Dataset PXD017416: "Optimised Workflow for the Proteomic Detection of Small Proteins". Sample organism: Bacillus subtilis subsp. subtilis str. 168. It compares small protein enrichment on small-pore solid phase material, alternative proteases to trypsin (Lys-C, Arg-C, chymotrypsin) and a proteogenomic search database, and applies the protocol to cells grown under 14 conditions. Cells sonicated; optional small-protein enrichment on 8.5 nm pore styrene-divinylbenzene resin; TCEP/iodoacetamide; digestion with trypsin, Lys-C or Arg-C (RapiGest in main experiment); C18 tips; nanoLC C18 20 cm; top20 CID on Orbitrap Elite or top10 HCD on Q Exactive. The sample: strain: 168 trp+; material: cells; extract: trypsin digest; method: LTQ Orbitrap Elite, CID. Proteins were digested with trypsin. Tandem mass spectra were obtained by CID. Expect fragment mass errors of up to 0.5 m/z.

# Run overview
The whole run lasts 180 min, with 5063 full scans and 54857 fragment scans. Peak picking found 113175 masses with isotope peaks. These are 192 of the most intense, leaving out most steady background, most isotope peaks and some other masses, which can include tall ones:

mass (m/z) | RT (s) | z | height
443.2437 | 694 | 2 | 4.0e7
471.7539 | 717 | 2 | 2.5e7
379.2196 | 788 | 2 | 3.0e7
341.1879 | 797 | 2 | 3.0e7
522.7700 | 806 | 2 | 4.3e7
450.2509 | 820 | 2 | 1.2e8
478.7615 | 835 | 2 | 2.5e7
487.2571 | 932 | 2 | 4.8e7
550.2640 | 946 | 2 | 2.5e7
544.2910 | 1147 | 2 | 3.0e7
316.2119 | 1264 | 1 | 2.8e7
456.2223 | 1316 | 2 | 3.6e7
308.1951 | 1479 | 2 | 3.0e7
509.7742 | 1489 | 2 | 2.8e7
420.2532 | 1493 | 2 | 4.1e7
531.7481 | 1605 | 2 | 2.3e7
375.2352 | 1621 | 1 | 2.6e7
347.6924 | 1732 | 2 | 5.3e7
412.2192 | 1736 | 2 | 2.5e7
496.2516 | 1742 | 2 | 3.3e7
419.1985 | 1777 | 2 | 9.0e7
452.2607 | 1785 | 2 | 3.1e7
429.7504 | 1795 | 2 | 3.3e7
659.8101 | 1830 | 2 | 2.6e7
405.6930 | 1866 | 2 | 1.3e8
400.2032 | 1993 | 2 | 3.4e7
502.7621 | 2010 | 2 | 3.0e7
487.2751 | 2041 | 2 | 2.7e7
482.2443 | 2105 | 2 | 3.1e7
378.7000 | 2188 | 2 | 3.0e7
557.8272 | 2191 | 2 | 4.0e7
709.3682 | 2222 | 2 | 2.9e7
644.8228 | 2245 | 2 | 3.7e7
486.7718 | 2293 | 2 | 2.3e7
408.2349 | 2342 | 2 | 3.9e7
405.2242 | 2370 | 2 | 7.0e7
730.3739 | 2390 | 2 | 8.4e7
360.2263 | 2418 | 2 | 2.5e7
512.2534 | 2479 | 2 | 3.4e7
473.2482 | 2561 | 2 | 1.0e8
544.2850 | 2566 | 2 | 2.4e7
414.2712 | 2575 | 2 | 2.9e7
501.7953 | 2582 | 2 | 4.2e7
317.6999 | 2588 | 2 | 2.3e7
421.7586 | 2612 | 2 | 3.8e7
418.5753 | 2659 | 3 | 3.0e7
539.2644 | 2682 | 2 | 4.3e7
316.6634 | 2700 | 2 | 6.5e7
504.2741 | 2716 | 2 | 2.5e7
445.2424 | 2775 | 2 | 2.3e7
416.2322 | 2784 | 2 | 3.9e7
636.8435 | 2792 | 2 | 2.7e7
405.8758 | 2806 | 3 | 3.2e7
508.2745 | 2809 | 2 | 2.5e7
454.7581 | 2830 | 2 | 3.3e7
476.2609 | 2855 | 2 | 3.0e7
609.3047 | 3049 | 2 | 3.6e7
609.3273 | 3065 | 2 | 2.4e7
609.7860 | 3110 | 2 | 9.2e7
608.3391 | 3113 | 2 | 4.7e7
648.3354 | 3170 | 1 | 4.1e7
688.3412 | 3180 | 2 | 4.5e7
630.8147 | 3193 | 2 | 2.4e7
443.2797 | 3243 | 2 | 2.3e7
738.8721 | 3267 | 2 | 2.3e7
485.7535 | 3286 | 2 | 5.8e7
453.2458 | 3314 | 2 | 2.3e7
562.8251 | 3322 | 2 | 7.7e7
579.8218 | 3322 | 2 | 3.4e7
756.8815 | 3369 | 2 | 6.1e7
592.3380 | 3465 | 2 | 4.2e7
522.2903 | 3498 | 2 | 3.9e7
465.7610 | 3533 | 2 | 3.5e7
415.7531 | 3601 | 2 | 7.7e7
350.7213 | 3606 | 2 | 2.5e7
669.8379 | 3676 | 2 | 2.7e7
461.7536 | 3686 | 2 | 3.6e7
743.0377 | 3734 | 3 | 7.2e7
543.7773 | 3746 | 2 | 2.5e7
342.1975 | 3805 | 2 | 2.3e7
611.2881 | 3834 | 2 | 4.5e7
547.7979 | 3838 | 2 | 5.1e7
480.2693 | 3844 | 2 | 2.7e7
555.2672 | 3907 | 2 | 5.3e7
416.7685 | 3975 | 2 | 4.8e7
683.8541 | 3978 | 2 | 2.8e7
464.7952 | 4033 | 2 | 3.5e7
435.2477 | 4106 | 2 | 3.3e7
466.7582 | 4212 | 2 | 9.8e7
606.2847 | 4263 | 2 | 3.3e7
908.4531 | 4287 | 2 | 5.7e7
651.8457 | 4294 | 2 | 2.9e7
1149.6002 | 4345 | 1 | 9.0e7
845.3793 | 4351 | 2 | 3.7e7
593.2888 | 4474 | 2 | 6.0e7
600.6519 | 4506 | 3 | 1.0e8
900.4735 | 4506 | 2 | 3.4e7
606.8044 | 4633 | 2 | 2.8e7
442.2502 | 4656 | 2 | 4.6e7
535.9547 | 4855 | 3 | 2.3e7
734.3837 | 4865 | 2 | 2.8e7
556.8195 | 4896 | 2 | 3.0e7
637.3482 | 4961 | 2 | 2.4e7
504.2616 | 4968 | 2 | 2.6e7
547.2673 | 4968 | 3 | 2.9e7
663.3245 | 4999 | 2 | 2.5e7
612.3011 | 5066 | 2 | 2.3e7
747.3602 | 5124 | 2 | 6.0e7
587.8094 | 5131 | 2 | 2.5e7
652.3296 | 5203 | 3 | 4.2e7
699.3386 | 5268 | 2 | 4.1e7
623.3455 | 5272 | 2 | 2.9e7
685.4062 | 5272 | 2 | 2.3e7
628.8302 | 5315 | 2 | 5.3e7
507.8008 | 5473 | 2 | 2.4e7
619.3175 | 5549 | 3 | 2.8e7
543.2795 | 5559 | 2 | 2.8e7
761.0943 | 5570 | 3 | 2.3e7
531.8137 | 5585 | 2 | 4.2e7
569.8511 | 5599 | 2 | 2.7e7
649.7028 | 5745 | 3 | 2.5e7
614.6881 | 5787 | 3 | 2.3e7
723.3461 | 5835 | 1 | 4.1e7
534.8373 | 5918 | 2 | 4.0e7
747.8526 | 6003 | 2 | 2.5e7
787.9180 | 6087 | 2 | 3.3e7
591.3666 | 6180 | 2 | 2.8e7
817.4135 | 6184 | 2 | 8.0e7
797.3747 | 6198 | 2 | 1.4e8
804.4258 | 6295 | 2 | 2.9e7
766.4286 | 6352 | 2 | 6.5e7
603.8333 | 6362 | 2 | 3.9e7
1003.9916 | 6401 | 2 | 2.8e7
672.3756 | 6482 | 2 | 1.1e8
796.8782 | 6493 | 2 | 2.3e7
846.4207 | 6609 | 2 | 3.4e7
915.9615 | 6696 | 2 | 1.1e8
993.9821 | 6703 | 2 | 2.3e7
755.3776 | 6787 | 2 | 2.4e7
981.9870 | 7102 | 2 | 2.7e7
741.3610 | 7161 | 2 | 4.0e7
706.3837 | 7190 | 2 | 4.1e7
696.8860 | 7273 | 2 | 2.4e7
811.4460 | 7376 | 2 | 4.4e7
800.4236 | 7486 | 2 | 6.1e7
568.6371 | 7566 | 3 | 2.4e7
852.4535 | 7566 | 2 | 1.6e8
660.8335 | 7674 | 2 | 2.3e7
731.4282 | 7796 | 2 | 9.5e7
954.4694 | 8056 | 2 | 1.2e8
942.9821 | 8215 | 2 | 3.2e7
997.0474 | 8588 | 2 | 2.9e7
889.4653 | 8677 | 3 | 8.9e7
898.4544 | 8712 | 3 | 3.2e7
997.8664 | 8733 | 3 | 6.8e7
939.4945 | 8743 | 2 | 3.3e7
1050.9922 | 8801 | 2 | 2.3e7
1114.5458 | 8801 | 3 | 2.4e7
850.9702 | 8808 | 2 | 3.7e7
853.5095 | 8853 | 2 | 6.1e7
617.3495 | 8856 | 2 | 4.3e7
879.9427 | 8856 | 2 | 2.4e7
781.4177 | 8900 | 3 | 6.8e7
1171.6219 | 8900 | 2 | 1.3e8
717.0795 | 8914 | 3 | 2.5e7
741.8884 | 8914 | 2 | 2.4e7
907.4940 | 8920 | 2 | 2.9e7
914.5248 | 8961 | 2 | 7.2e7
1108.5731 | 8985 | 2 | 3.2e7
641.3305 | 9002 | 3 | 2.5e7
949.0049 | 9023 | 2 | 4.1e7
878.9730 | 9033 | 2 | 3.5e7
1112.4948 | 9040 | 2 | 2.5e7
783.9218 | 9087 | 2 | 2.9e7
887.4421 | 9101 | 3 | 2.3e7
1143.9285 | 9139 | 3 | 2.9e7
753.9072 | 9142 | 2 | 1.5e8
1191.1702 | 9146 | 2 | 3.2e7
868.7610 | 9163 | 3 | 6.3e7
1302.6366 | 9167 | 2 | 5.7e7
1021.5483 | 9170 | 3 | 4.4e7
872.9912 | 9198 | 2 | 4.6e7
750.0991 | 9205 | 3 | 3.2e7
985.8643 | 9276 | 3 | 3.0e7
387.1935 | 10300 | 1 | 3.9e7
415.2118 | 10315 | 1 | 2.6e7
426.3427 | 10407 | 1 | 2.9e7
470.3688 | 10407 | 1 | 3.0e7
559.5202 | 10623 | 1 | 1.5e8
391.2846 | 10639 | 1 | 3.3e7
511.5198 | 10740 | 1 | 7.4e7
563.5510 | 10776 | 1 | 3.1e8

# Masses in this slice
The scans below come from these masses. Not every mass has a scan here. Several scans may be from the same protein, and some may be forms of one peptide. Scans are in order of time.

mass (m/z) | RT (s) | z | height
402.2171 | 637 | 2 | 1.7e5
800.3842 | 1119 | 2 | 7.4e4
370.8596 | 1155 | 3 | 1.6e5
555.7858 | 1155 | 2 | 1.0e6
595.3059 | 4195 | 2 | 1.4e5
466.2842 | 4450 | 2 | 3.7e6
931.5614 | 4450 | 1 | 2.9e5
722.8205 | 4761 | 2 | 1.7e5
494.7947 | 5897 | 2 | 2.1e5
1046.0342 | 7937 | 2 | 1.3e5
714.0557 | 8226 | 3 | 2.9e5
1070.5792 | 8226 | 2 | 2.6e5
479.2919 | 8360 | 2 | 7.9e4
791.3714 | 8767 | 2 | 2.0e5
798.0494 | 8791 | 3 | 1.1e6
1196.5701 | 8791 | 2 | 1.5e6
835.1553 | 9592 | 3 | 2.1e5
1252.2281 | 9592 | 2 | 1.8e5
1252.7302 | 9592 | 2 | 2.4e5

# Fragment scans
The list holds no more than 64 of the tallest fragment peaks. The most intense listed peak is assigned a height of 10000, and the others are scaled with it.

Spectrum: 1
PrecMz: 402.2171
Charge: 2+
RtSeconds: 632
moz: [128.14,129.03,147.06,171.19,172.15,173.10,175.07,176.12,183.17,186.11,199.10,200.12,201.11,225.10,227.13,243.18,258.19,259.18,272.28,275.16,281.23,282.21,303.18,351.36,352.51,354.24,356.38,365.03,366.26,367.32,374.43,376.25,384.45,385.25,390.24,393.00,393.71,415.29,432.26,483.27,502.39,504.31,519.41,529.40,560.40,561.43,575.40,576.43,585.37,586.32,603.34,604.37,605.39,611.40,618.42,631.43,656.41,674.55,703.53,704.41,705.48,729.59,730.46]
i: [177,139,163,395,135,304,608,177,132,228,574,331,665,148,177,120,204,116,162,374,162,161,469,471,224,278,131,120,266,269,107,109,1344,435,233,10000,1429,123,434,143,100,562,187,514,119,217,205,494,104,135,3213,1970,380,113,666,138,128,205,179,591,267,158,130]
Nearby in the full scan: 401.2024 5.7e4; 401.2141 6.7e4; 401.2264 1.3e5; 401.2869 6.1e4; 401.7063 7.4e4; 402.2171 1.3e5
Peptide matches:
- VTVNDQK | 99%
Source protein: PTS system glucose-specific EIICBA component (ptsG, P20166)
Peak labels: a(2) 173.10 | b(2) 201.11 | y(2)-NH3 258.19 | y(2) 275.16 | y(3) 390.24 | precursor-H2O^2+ 393.00 | y(4) 504.31 | b(5) 529.40 | y(5) 603.34 | y(6) 704.41 | y(6) isotope 705.48

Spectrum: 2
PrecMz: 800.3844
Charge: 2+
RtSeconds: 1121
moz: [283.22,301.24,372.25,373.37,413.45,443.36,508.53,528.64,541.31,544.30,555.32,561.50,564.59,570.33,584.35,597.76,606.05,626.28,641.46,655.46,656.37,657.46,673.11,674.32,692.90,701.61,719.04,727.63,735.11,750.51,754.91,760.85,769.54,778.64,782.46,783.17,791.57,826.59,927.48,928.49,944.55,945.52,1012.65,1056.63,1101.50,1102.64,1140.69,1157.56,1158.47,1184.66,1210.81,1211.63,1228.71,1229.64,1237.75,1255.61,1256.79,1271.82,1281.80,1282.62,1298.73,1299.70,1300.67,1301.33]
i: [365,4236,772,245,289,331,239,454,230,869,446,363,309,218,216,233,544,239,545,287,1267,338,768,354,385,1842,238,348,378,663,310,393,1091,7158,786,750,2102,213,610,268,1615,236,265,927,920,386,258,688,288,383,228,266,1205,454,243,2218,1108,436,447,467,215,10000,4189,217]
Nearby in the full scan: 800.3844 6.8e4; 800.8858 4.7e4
Peptide matches:
- TPGREDAAEETAAPGK | 99%
Source protein: PTS system glucose-specific EIICBA component (ptsG, P20166)
Peak labels: y(3)-H2O 283.22 | y(3) 301.24 | y(4) 372.25 | y(4) isotope 373.37 | y(5) 443.36 | b(5) 541.31 | y(6) 544.30 | y(7)-H2O 655.46 | b(6) 656.37 | b(6) isotope 657.46 | y(14)^2+ 701.61 | precursor-H2O^2+ 791.57 | y(10) 944.55 | y(10) isotope 945.52 | b(10) 1056.63 | b(11) 1157.56 | b(11) isotope 1158.47 | b(12)-NH3 1211.63 | b(12) 1228.71 | b(12) isotope 1229.64 | b(13)-NH3 1282.62 | b(13) 1299.70 | b(13) isotope 1300.67

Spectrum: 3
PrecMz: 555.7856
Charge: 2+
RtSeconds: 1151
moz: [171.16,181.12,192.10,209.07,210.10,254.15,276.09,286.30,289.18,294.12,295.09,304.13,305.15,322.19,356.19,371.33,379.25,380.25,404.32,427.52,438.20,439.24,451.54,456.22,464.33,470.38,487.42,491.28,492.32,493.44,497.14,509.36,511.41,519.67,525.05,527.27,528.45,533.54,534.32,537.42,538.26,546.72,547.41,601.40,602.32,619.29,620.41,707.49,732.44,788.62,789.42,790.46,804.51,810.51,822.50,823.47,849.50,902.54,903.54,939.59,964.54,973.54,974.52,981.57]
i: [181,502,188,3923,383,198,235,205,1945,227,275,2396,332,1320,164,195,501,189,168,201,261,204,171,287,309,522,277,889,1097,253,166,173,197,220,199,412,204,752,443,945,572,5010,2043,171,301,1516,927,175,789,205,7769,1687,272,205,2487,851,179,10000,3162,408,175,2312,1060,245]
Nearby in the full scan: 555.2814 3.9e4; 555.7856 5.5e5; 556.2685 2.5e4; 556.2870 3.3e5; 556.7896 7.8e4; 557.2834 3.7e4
Peptide matches:
- HAIGLQSDGGR | 99%
Source protein: PTS system glucose-specific EIICBA component (ptsG, P20166)
Peak labels: a(2) 181.12 | b(2) 209.07 | y(3) 289.18 | b(3)-H2O 304.13 | b(3) 322.19 | b(4) 379.25 | a(5) 464.33 | y(10)^2+ 487.42 | y(5) 491.28 | b(5) 492.32 | b(5) isotope 493.44 | precursor-H2O^2+ 546.72 | y(6) 619.29 | b(6) 620.41 | y(7) 732.44 | y(8) 789.42 | y(8) isotope 790.46 | b(8)-H2O 804.51 | b(8) 822.50 | b(8) isotope 823.47 | y(9) 902.54 | y(9) isotope 903.54 | y(10) 973.54 | y(10) isotope 974.52

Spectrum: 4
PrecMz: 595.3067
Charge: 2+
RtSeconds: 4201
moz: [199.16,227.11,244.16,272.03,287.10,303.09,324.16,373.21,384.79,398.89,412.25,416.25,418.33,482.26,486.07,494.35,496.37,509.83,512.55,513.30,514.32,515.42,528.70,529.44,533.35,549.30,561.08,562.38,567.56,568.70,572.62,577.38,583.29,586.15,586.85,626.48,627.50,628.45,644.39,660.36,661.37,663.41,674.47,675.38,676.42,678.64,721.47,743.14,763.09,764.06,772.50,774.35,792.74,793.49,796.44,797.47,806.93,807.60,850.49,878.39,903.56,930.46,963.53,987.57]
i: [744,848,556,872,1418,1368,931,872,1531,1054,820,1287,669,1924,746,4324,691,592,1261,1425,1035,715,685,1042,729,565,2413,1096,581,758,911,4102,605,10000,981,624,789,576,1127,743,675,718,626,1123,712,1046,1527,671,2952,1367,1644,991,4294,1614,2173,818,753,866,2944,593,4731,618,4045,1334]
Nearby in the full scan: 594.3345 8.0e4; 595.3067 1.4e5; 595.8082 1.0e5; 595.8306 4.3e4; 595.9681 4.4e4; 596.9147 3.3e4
Peptide matches:
- (+57.02)-TQMQDIIAGR | 30%
- none of these | 70%
Source protein: PTS system glucose-specific EIICBA component (ptsG, P20166), if the peptide is right
Peak labels: b(2) 287.10 | y(3) 303.09 | y(4) 416.25 | b(3) 418.33 | y(5) 529.44 | precursor-H2O^2+ 586.15 | y(6)-H2O 626.48 | y(6) 644.39 | y(7) 772.50 | b(6) 774.35 | y(8) 903.56 | a(8) 930.46

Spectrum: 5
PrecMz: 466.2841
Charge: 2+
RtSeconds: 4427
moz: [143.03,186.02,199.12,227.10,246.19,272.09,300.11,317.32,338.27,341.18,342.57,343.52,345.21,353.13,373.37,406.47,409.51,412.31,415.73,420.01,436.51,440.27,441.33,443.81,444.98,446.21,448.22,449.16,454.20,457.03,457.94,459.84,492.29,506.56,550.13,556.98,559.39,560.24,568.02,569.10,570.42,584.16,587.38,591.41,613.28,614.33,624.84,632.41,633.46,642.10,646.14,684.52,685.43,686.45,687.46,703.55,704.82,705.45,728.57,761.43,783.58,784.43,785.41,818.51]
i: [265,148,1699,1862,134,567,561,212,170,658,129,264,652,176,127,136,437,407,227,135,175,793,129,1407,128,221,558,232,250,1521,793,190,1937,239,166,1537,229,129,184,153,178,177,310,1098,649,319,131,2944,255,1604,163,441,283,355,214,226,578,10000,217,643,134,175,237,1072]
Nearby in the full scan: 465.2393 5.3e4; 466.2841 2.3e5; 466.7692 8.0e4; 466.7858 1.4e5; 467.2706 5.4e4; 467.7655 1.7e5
Peptide matches:
- ILNVFPTK | 99%
Source protein: PTS system glucose-specific EIICBA component (ptsG, P20166)
Peak labels: a(2) 199.12 | b(2) 227.10 | b(3) 341.18 | y(3) 345.21 | a(4) 412.31 | b(4) 440.27 | b(4) isotope 441.33 | precursor-H2O^2+ 457.03 | y(4) 492.29 | a(5) 559.39 | b(5) 587.38 | y(5) 591.41 | b(6) 684.52 | y(6) 705.45 | b(7) 785.41 | y(7) 818.51

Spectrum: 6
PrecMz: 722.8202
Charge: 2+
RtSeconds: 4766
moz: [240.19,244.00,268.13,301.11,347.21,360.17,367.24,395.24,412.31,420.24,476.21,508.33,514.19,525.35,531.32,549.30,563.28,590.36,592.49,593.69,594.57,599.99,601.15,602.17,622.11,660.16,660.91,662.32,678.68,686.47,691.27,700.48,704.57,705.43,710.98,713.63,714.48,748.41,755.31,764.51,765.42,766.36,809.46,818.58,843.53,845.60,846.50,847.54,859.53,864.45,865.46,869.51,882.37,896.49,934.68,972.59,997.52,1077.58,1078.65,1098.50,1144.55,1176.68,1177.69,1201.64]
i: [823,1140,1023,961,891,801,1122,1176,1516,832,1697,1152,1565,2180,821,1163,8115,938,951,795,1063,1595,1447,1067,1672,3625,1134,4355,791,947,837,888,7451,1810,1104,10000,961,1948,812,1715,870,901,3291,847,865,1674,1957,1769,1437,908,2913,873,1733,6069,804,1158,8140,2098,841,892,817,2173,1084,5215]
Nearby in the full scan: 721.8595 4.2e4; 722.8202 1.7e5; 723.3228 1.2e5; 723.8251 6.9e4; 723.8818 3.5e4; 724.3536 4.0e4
Peptide matches:
- (+57.02)-GEGFTSFVSEGDR | 35%
- GE(+57.02)GFTSFVSEGDR | 30%
- none of these | 35%
Source protein: PTS system glucose-specific EIICBA component (ptsG, P20166), if the peptide is right
Peak labels for the first candidate: b(2) 244.00 | b(3) 301.11 | y(3) 347.21 | a(4) 420.24 | y(4) 476.21 | b(5)-H2O 531.32 | b(5) 549.30 | y(5) 563.28 | y(6) 662.32 | precursor-H2O^2+ 713.63 | y(7) 809.46 | b(8)-H2O 864.45 | b(8) 882.37 | y(8) 896.49 | y(9) 997.52 | b(10) 1098.50 | y(10) 1144.55 | y(11) 1201.64

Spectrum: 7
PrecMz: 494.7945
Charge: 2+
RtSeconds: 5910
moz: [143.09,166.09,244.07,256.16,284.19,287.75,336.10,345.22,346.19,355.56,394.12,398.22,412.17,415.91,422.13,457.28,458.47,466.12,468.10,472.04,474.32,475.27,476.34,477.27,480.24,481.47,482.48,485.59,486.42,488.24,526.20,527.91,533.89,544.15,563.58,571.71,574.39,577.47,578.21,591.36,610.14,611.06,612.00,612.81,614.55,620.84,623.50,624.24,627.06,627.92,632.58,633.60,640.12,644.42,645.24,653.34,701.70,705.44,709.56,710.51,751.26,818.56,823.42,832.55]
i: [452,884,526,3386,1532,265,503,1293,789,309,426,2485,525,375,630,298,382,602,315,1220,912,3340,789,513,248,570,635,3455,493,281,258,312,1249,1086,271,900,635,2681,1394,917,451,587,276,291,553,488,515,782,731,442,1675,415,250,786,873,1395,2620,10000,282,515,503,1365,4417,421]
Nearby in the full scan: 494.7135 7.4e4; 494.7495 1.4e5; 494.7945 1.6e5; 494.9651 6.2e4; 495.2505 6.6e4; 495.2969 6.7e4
Relative to scan 5, the neutral mass is about 57.02 Da heavier. Recurring here: scan 5's y(3), y(5), y(6) and y(7). Moved by the same mass: scan 5's b(2) to 284.19, b(3) to 398.22, b(5) to 644.42.
Peptide matches:
- (+57.02)-ILNVFPTK | 85%
- none of these | 15%
Source protein: PTS system glucose-specific EIICBA component (ptsG, P20166)
Peak labels: a(1) 143.09 | a(2) 256.16 | b(2) 284.19 | y(3) 345.22 | b(3) 398.22 | y(4)-H2O 474.32 | y(4)-NH3 475.27 | y(4)-NH3 isotope 476.34 | b(4)-NH3 480.24 | precursor-H2O^2+ 485.59 | y(5)-NH3 574.39 | y(5) 591.36 | b(5) 644.42 | y(6) 705.44 | y(7) 818.56

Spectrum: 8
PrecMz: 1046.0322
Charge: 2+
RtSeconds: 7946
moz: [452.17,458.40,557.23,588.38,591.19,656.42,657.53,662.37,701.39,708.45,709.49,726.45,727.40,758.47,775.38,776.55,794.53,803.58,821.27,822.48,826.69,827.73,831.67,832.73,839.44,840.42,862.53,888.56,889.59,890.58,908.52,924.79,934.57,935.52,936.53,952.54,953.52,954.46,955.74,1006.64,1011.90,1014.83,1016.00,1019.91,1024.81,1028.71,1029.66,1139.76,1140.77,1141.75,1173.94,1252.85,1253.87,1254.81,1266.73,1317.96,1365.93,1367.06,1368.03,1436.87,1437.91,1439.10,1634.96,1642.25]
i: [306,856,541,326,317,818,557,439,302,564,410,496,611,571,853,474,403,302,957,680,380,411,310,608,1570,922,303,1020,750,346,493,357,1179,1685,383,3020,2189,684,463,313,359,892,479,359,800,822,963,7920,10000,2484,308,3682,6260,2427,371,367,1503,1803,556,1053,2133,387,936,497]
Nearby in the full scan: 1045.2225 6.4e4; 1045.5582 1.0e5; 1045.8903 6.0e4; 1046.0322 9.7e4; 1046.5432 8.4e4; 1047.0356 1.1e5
Peptide matches:
- M(+15.99)MGDGFAILPSEGIVVSPVR | 90%
- MM(+15.99)GDGFAILPSEGIVVSPVR | 5%
Source protein: PTS system glucose-specific EIICBA component (ptsG, P20166)
Peak labels for the first candidate: y(4) 458.40 | y(6) 656.42 | b(7)-H2O 708.45 | b(7) 726.45 | y(16)^2+ 821.27 | y(8) 826.69 | b(8) 839.44 | b(8) isotope 840.42 | b(9)-H2O 934.57 | b(9)-NH3 935.52 | b(9)-NH3 isotope 936.53 | b(9) 952.54 | b(9) isotope 953.52 | y(9) 955.74 | y(11) 1139.76 | y(12) 1252.85 | y(13) 1365.93 | y(14) 1436.87

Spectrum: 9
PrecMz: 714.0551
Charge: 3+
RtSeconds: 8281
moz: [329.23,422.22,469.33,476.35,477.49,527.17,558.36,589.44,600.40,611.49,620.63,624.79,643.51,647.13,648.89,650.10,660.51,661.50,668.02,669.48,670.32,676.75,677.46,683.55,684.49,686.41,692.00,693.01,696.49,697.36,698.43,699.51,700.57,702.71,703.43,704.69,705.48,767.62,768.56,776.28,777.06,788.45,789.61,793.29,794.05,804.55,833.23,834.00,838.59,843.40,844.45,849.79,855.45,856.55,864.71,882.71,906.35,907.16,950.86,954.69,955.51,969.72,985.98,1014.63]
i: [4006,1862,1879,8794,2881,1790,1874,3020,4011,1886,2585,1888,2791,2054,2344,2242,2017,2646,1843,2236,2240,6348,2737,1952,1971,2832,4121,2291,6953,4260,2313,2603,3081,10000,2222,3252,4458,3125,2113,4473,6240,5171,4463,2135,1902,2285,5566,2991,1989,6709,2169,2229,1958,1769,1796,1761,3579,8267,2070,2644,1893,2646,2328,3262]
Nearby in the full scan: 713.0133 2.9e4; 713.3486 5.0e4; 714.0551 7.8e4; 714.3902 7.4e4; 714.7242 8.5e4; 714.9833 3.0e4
Peptide matches:
- QLGASGVLEVGNNIQAIFGPR | 90%
Source protein: PTS system glucose-specific EIICBA component (ptsG, P20166)
Peak labels: y(3) 329.23 | y(4) 476.35 | y(4) isotope 477.49 | y(5) 589.44 | b(13)-H2O^2+ 611.49 | b(13)^2+ 620.63 | y(12)^2+ 643.51 | y(6) 660.51 | b(14)-H2O^2+ 668.02 | b(14)^2+ 676.75 | b(16)-H2O^2+ 767.62 | b(16)^2+ 776.28 | y(7) 788.45 | b(17)^2+ 833.23 | b(9) 855.45 | b(18)^2+ 906.35 | b(10) 954.69 | b(10) isotope 955.51

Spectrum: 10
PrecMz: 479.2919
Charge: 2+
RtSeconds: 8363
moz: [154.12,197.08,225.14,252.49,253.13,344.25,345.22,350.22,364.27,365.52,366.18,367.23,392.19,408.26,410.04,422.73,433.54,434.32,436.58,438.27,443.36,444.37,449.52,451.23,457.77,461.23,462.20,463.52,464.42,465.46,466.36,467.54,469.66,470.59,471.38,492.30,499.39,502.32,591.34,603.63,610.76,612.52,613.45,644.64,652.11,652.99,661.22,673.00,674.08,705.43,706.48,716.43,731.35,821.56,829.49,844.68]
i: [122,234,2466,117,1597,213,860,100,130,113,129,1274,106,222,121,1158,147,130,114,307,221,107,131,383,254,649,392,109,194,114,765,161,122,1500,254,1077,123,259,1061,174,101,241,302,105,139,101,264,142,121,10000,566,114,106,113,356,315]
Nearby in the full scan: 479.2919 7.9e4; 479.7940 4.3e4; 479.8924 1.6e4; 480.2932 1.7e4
Compared with scan 5, this peptide measures about 26.02 Da heavier. Shared peaks include scan 5's y(3), y(4), y(5) and y(6). Moved by the same mass: scan 5's b(2) to 253.13, b(3) to 367.23, b(4) to 466.36, b(5) to 613.45.
Peptide matches:
- (+26.02)-ILNVFPTK | 50%
- none of these | 50%
Source protein: PTS system glucose-specific EIICBA component (ptsG, P20166), if the peptide is right
Peak labels: a(2) 225.14 | b(2) 253.13 | y(6)-H2O^2+ 344.25 | y(3) 345.22 | b(3) 367.23 | a(4) 438.27 | b(4) 466.36 | b(4) isotope 467.54 | precursor-H2O^2+ 470.59 | y(4) 492.30 | y(5) 591.34 | b(5) 613.45 | y(6) 705.43 | y(6) isotope 706.48

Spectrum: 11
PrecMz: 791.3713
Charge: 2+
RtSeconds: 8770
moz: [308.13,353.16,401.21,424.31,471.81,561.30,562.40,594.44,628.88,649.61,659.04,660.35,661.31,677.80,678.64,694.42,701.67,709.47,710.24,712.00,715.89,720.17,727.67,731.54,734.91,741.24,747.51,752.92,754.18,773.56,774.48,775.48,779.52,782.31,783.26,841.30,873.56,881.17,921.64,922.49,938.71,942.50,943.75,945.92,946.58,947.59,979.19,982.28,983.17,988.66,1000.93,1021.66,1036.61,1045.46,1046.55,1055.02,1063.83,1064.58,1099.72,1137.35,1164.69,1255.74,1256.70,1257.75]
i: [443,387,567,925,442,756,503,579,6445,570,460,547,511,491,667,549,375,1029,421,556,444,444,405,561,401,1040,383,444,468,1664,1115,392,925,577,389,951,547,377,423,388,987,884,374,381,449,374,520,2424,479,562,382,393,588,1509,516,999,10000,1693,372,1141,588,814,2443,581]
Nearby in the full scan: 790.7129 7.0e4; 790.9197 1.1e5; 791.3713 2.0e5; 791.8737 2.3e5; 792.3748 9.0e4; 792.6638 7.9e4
Peptide matches:
- (-17.03)-QIQALGFSYDWDR | 90%
Source protein: Leucine--tRNA ligase (leuS, P36430)
Peak labels: b(3) 353.16 | b(4) 424.31 | b(6) 594.44 | b(7) 741.24 | y(5) 754.18 | y(6) 841.30 | y(8) 1045.46 | y(8) isotope 1046.55

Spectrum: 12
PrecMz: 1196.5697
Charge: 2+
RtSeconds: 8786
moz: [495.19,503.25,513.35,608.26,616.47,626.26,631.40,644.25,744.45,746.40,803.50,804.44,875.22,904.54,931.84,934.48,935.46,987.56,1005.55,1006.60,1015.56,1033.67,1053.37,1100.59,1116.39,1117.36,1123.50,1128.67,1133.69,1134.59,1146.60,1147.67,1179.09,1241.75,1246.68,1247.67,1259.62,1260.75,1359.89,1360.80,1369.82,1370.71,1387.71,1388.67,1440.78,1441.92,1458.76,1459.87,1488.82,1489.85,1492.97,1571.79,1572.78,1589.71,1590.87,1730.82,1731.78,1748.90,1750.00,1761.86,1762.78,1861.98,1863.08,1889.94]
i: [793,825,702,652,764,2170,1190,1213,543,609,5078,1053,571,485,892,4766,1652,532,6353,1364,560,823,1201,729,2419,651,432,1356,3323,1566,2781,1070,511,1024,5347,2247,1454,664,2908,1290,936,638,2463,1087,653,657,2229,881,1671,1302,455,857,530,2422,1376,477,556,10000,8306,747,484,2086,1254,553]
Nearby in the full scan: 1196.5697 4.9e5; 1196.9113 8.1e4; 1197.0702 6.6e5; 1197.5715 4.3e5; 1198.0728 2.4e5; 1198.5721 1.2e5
Peptide matches:
- TGEAGDLPYEILQAMGDQENIK | 99%
Source protein: PTS system glucose-specific EIICBA component (ptsG, P20166)
Peak labels: y(4) or a(6) 503.25 | b(6)-H2O 513.35 | a(7) 616.47 | b(7)-H2O 626.26 | y(5) 631.40 | b(7) 644.25 | y(6) 746.40 | y(7) 803.50 | y(7) isotope 804.44 | y(15)^2+ 875.22 | b(9) 904.54 | y(16)^2+ 931.84 | y(8) 934.48 | y(8) isotope 935.46 | y(9)-H2O 987.56 | y(9) 1005.55 | y(9) isotope 1006.60 | b(10)-H2O 1015.56 | b(10) 1033.67 | y(19)^2+ 1053.37 | b(11)-H2O 1128.67 | y(10) 1133.69 | y(10) isotope 1134.59 | b(11) 1146.60 | b(11) isotope 1147.67 | b(12)-H2O 1241.75 | y(11) 1246.68 | y(11) isotope 1247.67 | b(12) 1259.62 | b(12) isotope 1260.75 | y(12) 1359.89 | y(12) isotope 1360.80 | b(13)-H2O 1369.82 | b(13) 1387.71 | b(13) isotope 1388.67 | b(14)-H2O 1440.78 | b(14) 1458.76 | b(14) isotope 1459.87 | y(13) 1488.82 | y(13) isotope 1489.85 | b(15)-H2O 1571.79 | b(15) 1589.71 | b(15) isotope 1590.87 | y(15)-H2O 1730.82 | y(15)-NH3 1731.78 | y(15) 1748.90 | y(15) isotope 1750.00 | b(17) 1761.86 | b(17) isotope 1762.78 | y(16) 1861.98 | y(16) isotope 1863.08 | b(18) 1889.94

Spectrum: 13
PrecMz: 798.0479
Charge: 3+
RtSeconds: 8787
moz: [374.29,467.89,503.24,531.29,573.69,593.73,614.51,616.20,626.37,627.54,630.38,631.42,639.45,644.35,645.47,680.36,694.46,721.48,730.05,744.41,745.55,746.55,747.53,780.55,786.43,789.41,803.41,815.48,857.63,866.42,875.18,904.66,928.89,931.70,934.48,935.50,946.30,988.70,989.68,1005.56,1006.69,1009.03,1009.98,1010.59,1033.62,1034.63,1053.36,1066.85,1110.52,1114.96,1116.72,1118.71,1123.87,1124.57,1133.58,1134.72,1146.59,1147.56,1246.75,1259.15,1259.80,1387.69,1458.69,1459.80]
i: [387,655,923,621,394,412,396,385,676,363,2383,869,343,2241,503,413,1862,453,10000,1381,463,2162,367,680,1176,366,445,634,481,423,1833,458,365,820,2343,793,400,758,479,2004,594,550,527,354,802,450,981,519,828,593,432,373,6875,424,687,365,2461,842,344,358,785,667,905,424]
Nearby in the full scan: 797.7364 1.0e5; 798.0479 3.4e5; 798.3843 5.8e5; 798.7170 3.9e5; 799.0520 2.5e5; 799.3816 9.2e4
The same neutral mass as scan 12, in a different charge state and at about the same time. The peaks in common include that scan's y(7), y(8), y(9), y(10), y(11), y(15)^2+, y(16)^2+ and y(19)^2+.
Peptide matches:
- TGEAGDLPYEILQAMGDQENIK | 99%
Source protein: PTS system glucose-specific EIICBA component (ptsG, P20166)
Peak labels: y(3) 374.29 | y(8)^2+ 467.89 | y(4) or a(6) 503.24 | b(6) 531.29 | b(7)-H2O 626.37 | b(7)-H2O isotope 627.54 | b(12)^2+ 630.38 | y(5) 631.42 | b(7) 644.35 | b(7) isotope 645.47 | y(12)^2+ 680.36 | b(13)^2+ 694.46 | b(14)^2+ 730.05 | y(6) 746.55 | y(6) isotope 747.53 | y(7)-NH3 or b(15)-H2O^2+ 786.43 | y(7) 803.41 | y(15)^2+ 875.18 | y(16)^2+ 931.70 | y(8) 934.48 | y(8) isotope 935.50 | y(9) 1005.56 | y(9) isotope 1006.69 | b(10) 1033.62 | b(10) isotope 1034.63 | y(19)^2+ 1053.36 | b(21)^2+ 1123.87 | y(10) 1133.58 | y(10) isotope 1134.72 | b(11) 1146.59 | b(11) isotope 1147.56 | y(11) 1246.75 | b(12) 1259.80 | b(13) 1387.69 | b(14) 1458.69 | b(14) isotope 1459.80

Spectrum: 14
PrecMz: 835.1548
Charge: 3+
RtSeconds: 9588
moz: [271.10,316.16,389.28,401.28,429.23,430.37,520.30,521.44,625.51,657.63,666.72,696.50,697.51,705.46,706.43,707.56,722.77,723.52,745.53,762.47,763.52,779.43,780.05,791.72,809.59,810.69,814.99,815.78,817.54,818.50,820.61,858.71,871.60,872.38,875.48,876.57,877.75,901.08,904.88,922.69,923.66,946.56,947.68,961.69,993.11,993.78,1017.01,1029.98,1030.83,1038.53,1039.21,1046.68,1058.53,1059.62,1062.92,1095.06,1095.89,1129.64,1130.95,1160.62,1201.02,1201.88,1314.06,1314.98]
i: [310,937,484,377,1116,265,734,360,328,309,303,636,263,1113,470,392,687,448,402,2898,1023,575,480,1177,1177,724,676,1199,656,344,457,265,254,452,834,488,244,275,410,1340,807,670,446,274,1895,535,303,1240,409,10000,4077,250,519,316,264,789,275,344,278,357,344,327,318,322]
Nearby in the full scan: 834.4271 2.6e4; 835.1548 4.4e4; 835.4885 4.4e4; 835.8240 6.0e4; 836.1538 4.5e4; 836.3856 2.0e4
Peptide matches:
- ALMLPVAILPAAGILLAIGNAMQNK | 99%
Source protein: PTS system glucose-specific EIICBA component (ptsG, P20166)
Peak labels: b(3) 316.16 | y(3) 389.28 | b(4) 429.23 | b(4) isotope 430.37 | y(4) 520.30 | b(6) 625.51 | b(7) 696.50 | b(7) isotope 697.51 | y(6) 705.46 | y(6) isotope 706.43 | y(7) 762.47 | y(7) isotope 763.52 | y(16)^2+ 791.72 | b(8) 809.59 | b(8) isotope 810.69 | b(18)^2+ 871.60 | y(8) 875.48 | y(8) isotope 876.57 | b(9) 922.69 | b(9) isotope 923.66 | y(9) 946.56 | y(9) isotope 947.68 | y(21)^2+ 1038.53

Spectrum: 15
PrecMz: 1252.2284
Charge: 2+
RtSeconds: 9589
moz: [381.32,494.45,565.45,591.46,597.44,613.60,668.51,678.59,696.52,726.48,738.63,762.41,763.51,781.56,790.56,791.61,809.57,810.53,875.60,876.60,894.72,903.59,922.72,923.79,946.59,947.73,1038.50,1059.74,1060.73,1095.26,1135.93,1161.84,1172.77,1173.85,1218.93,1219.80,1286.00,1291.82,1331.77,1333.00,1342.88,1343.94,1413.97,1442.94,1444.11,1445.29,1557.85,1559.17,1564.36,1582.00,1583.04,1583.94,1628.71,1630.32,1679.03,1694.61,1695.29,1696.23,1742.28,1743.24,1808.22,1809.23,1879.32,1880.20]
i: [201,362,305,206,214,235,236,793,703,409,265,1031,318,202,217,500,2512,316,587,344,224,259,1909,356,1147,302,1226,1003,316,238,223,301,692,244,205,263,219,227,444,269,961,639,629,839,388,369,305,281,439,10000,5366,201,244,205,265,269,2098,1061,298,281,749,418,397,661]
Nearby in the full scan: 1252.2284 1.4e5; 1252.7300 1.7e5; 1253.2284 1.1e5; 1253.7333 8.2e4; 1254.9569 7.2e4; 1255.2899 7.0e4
Same neutral mass as scan 14, at another charge and at about the same time. The peaks in common include that scan's b(7), b(8), b(9), y(7), y(8), y(9) and y(21)^2+.
Peptide matches:
- ALMLPVAILPAAGILLAIGNAMQNK | 99%
Source protein: PTS system glucose-specific EIICBA component (ptsG, P20166)
Peak labels: y(5) 591.46 | a(6) 597.44 | a(7) 668.51 | b(7)-H2O 678.59 | b(7) 696.52 | y(7) 762.41 | y(7) isotope 763.51 | a(8) 781.56 | b(8) 809.57 | b(8) isotope 810.53 | y(8) 875.60 | y(8) isotope 876.60 | a(9) 894.72 | b(9) 922.72 | b(9) isotope 923.79 | y(9) 946.59 | y(9) isotope 947.73 | y(21)^2+ 1038.50 | y(10) 1059.74 | y(10) isotope 1060.73 | b(12) 1161.84 | y(11) 1172.77 | y(11) isotope 1173.85 | b(13) 1218.93 | y(13) 1342.88 | y(13) isotope 1343.94 | y(14) 1413.97 | y(16) 1582.00 | y(16) isotope 1583.04 | b(18) 1742.28 | b(18) isotope 1743.24 | y(18) 1808.22 | y(18) isotope 1809.23 | y(19) 1879.32

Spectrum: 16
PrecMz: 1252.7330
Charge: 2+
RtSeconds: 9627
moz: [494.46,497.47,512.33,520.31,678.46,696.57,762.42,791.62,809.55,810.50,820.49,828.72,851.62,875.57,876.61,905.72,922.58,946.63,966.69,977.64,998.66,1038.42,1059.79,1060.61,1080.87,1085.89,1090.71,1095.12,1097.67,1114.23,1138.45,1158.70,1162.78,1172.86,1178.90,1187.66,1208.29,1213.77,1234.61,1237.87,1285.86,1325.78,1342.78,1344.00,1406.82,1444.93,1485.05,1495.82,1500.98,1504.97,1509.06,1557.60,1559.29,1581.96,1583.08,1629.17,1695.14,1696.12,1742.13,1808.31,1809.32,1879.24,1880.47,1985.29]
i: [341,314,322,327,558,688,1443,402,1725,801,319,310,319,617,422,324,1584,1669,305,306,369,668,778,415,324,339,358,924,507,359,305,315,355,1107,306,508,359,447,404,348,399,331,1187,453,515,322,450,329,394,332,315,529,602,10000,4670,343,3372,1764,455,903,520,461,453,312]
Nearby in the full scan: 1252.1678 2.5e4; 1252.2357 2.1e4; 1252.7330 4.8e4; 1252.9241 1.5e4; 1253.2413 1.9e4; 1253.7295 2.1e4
Peptide matches:
- ALMLPVAILPAAGILLAIGNAMQNK with an M+1 precursor | 99%
Source protein: PTS system glucose-specific EIICBA component (ptsG, P20166)
Peak labels: y(4) 520.31 | b(7)-H2O 678.46 | b(7) 696.57 | y(7) 762.42 | b(8) 809.55 | b(8) isotope 810.50 | y(8) 875.57 | y(8) isotope 876.61 | b(9) 922.58 | y(9) 946.63 | y(21)^2+ 1038.42 | y(10) 1059.79 | y(10) isotope 1060.61 | b(11) 1090.71 | y(22)^2+ 1095.12 | y(11) 1172.86 | y(12) 1285.86 | y(13)-NH3 1325.78 | y(13) 1342.78 | b(15) 1444.93 | y(15) 1485.05 | y(16) 1581.96 | y(16) isotope 1583.08 | b(17) 1629.17 | y(17) 1695.14 | y(17) isotope 1696.12 | b(18) 1742.13 | y(18) 1808.31 | y(18) isotope 1809.32 | y(19) 1879.24

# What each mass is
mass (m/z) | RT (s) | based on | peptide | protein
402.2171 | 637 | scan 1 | VTVNDQK | ptsG
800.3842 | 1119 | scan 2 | TPGREDAAEETAAPGK | ptsG
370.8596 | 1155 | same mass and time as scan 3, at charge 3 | HAIGLQSDGGR | ptsG
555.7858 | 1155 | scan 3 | HAIGLQSDGGR | ptsG
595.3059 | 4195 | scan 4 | (+57.02)-TQMQDIIAGR (only a guess) | ptsG, if the peptide is right
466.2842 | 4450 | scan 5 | ILNVFPTK | ptsG
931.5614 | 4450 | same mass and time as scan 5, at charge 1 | ILNVFPTK | ptsG
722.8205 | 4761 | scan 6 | (+57.02)-GEGFTSFVSEGDR (only a guess) | ptsG, if the peptide is right
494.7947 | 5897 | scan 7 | (+57.02)-ILNVFPTK | ptsG
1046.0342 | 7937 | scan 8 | M(+15.99)MGDGFAILPSEGIVVSPVR (site uncertain) | ptsG
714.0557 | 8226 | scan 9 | QLGASGVLEVGNNIQAIFGPR | ptsG
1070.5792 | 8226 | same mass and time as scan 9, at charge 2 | QLGASGVLEVGNNIQAIFGPR | ptsG
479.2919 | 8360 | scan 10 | (+26.02)-ILNVFPTK (uncertain) | ptsG, if the peptide is right
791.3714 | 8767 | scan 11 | (-17.03)-QIQALGFSYDWDR | leuS
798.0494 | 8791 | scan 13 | TGEAGDLPYEILQAMGDQENIK | ptsG
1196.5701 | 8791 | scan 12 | TGEAGDLPYEILQAMGDQENIK | ptsG
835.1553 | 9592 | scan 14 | ALMLPVAILPAAGILLAIGNAMQNK | ptsG
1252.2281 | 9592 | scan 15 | ALMLPVAILPAAGILLAIGNAMQNK | ptsG
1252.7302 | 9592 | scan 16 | ALMLPVAILPAAGILLAIGNAMQNK with an M+1 precursor | ptsG

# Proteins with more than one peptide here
- Scans 1, 2, 3, 5, 7, 8, 9, 12, 13, 14, 15 and 16: 8 peptides of PTS system glucose-specific EIICBA component (ptsG, P20166). These scans cover residues 15-39, 419-456, 467-473, 482-502, 575-594 and 597-615 of its 699 residues. Scans 4, 6 and 10 may belong here too.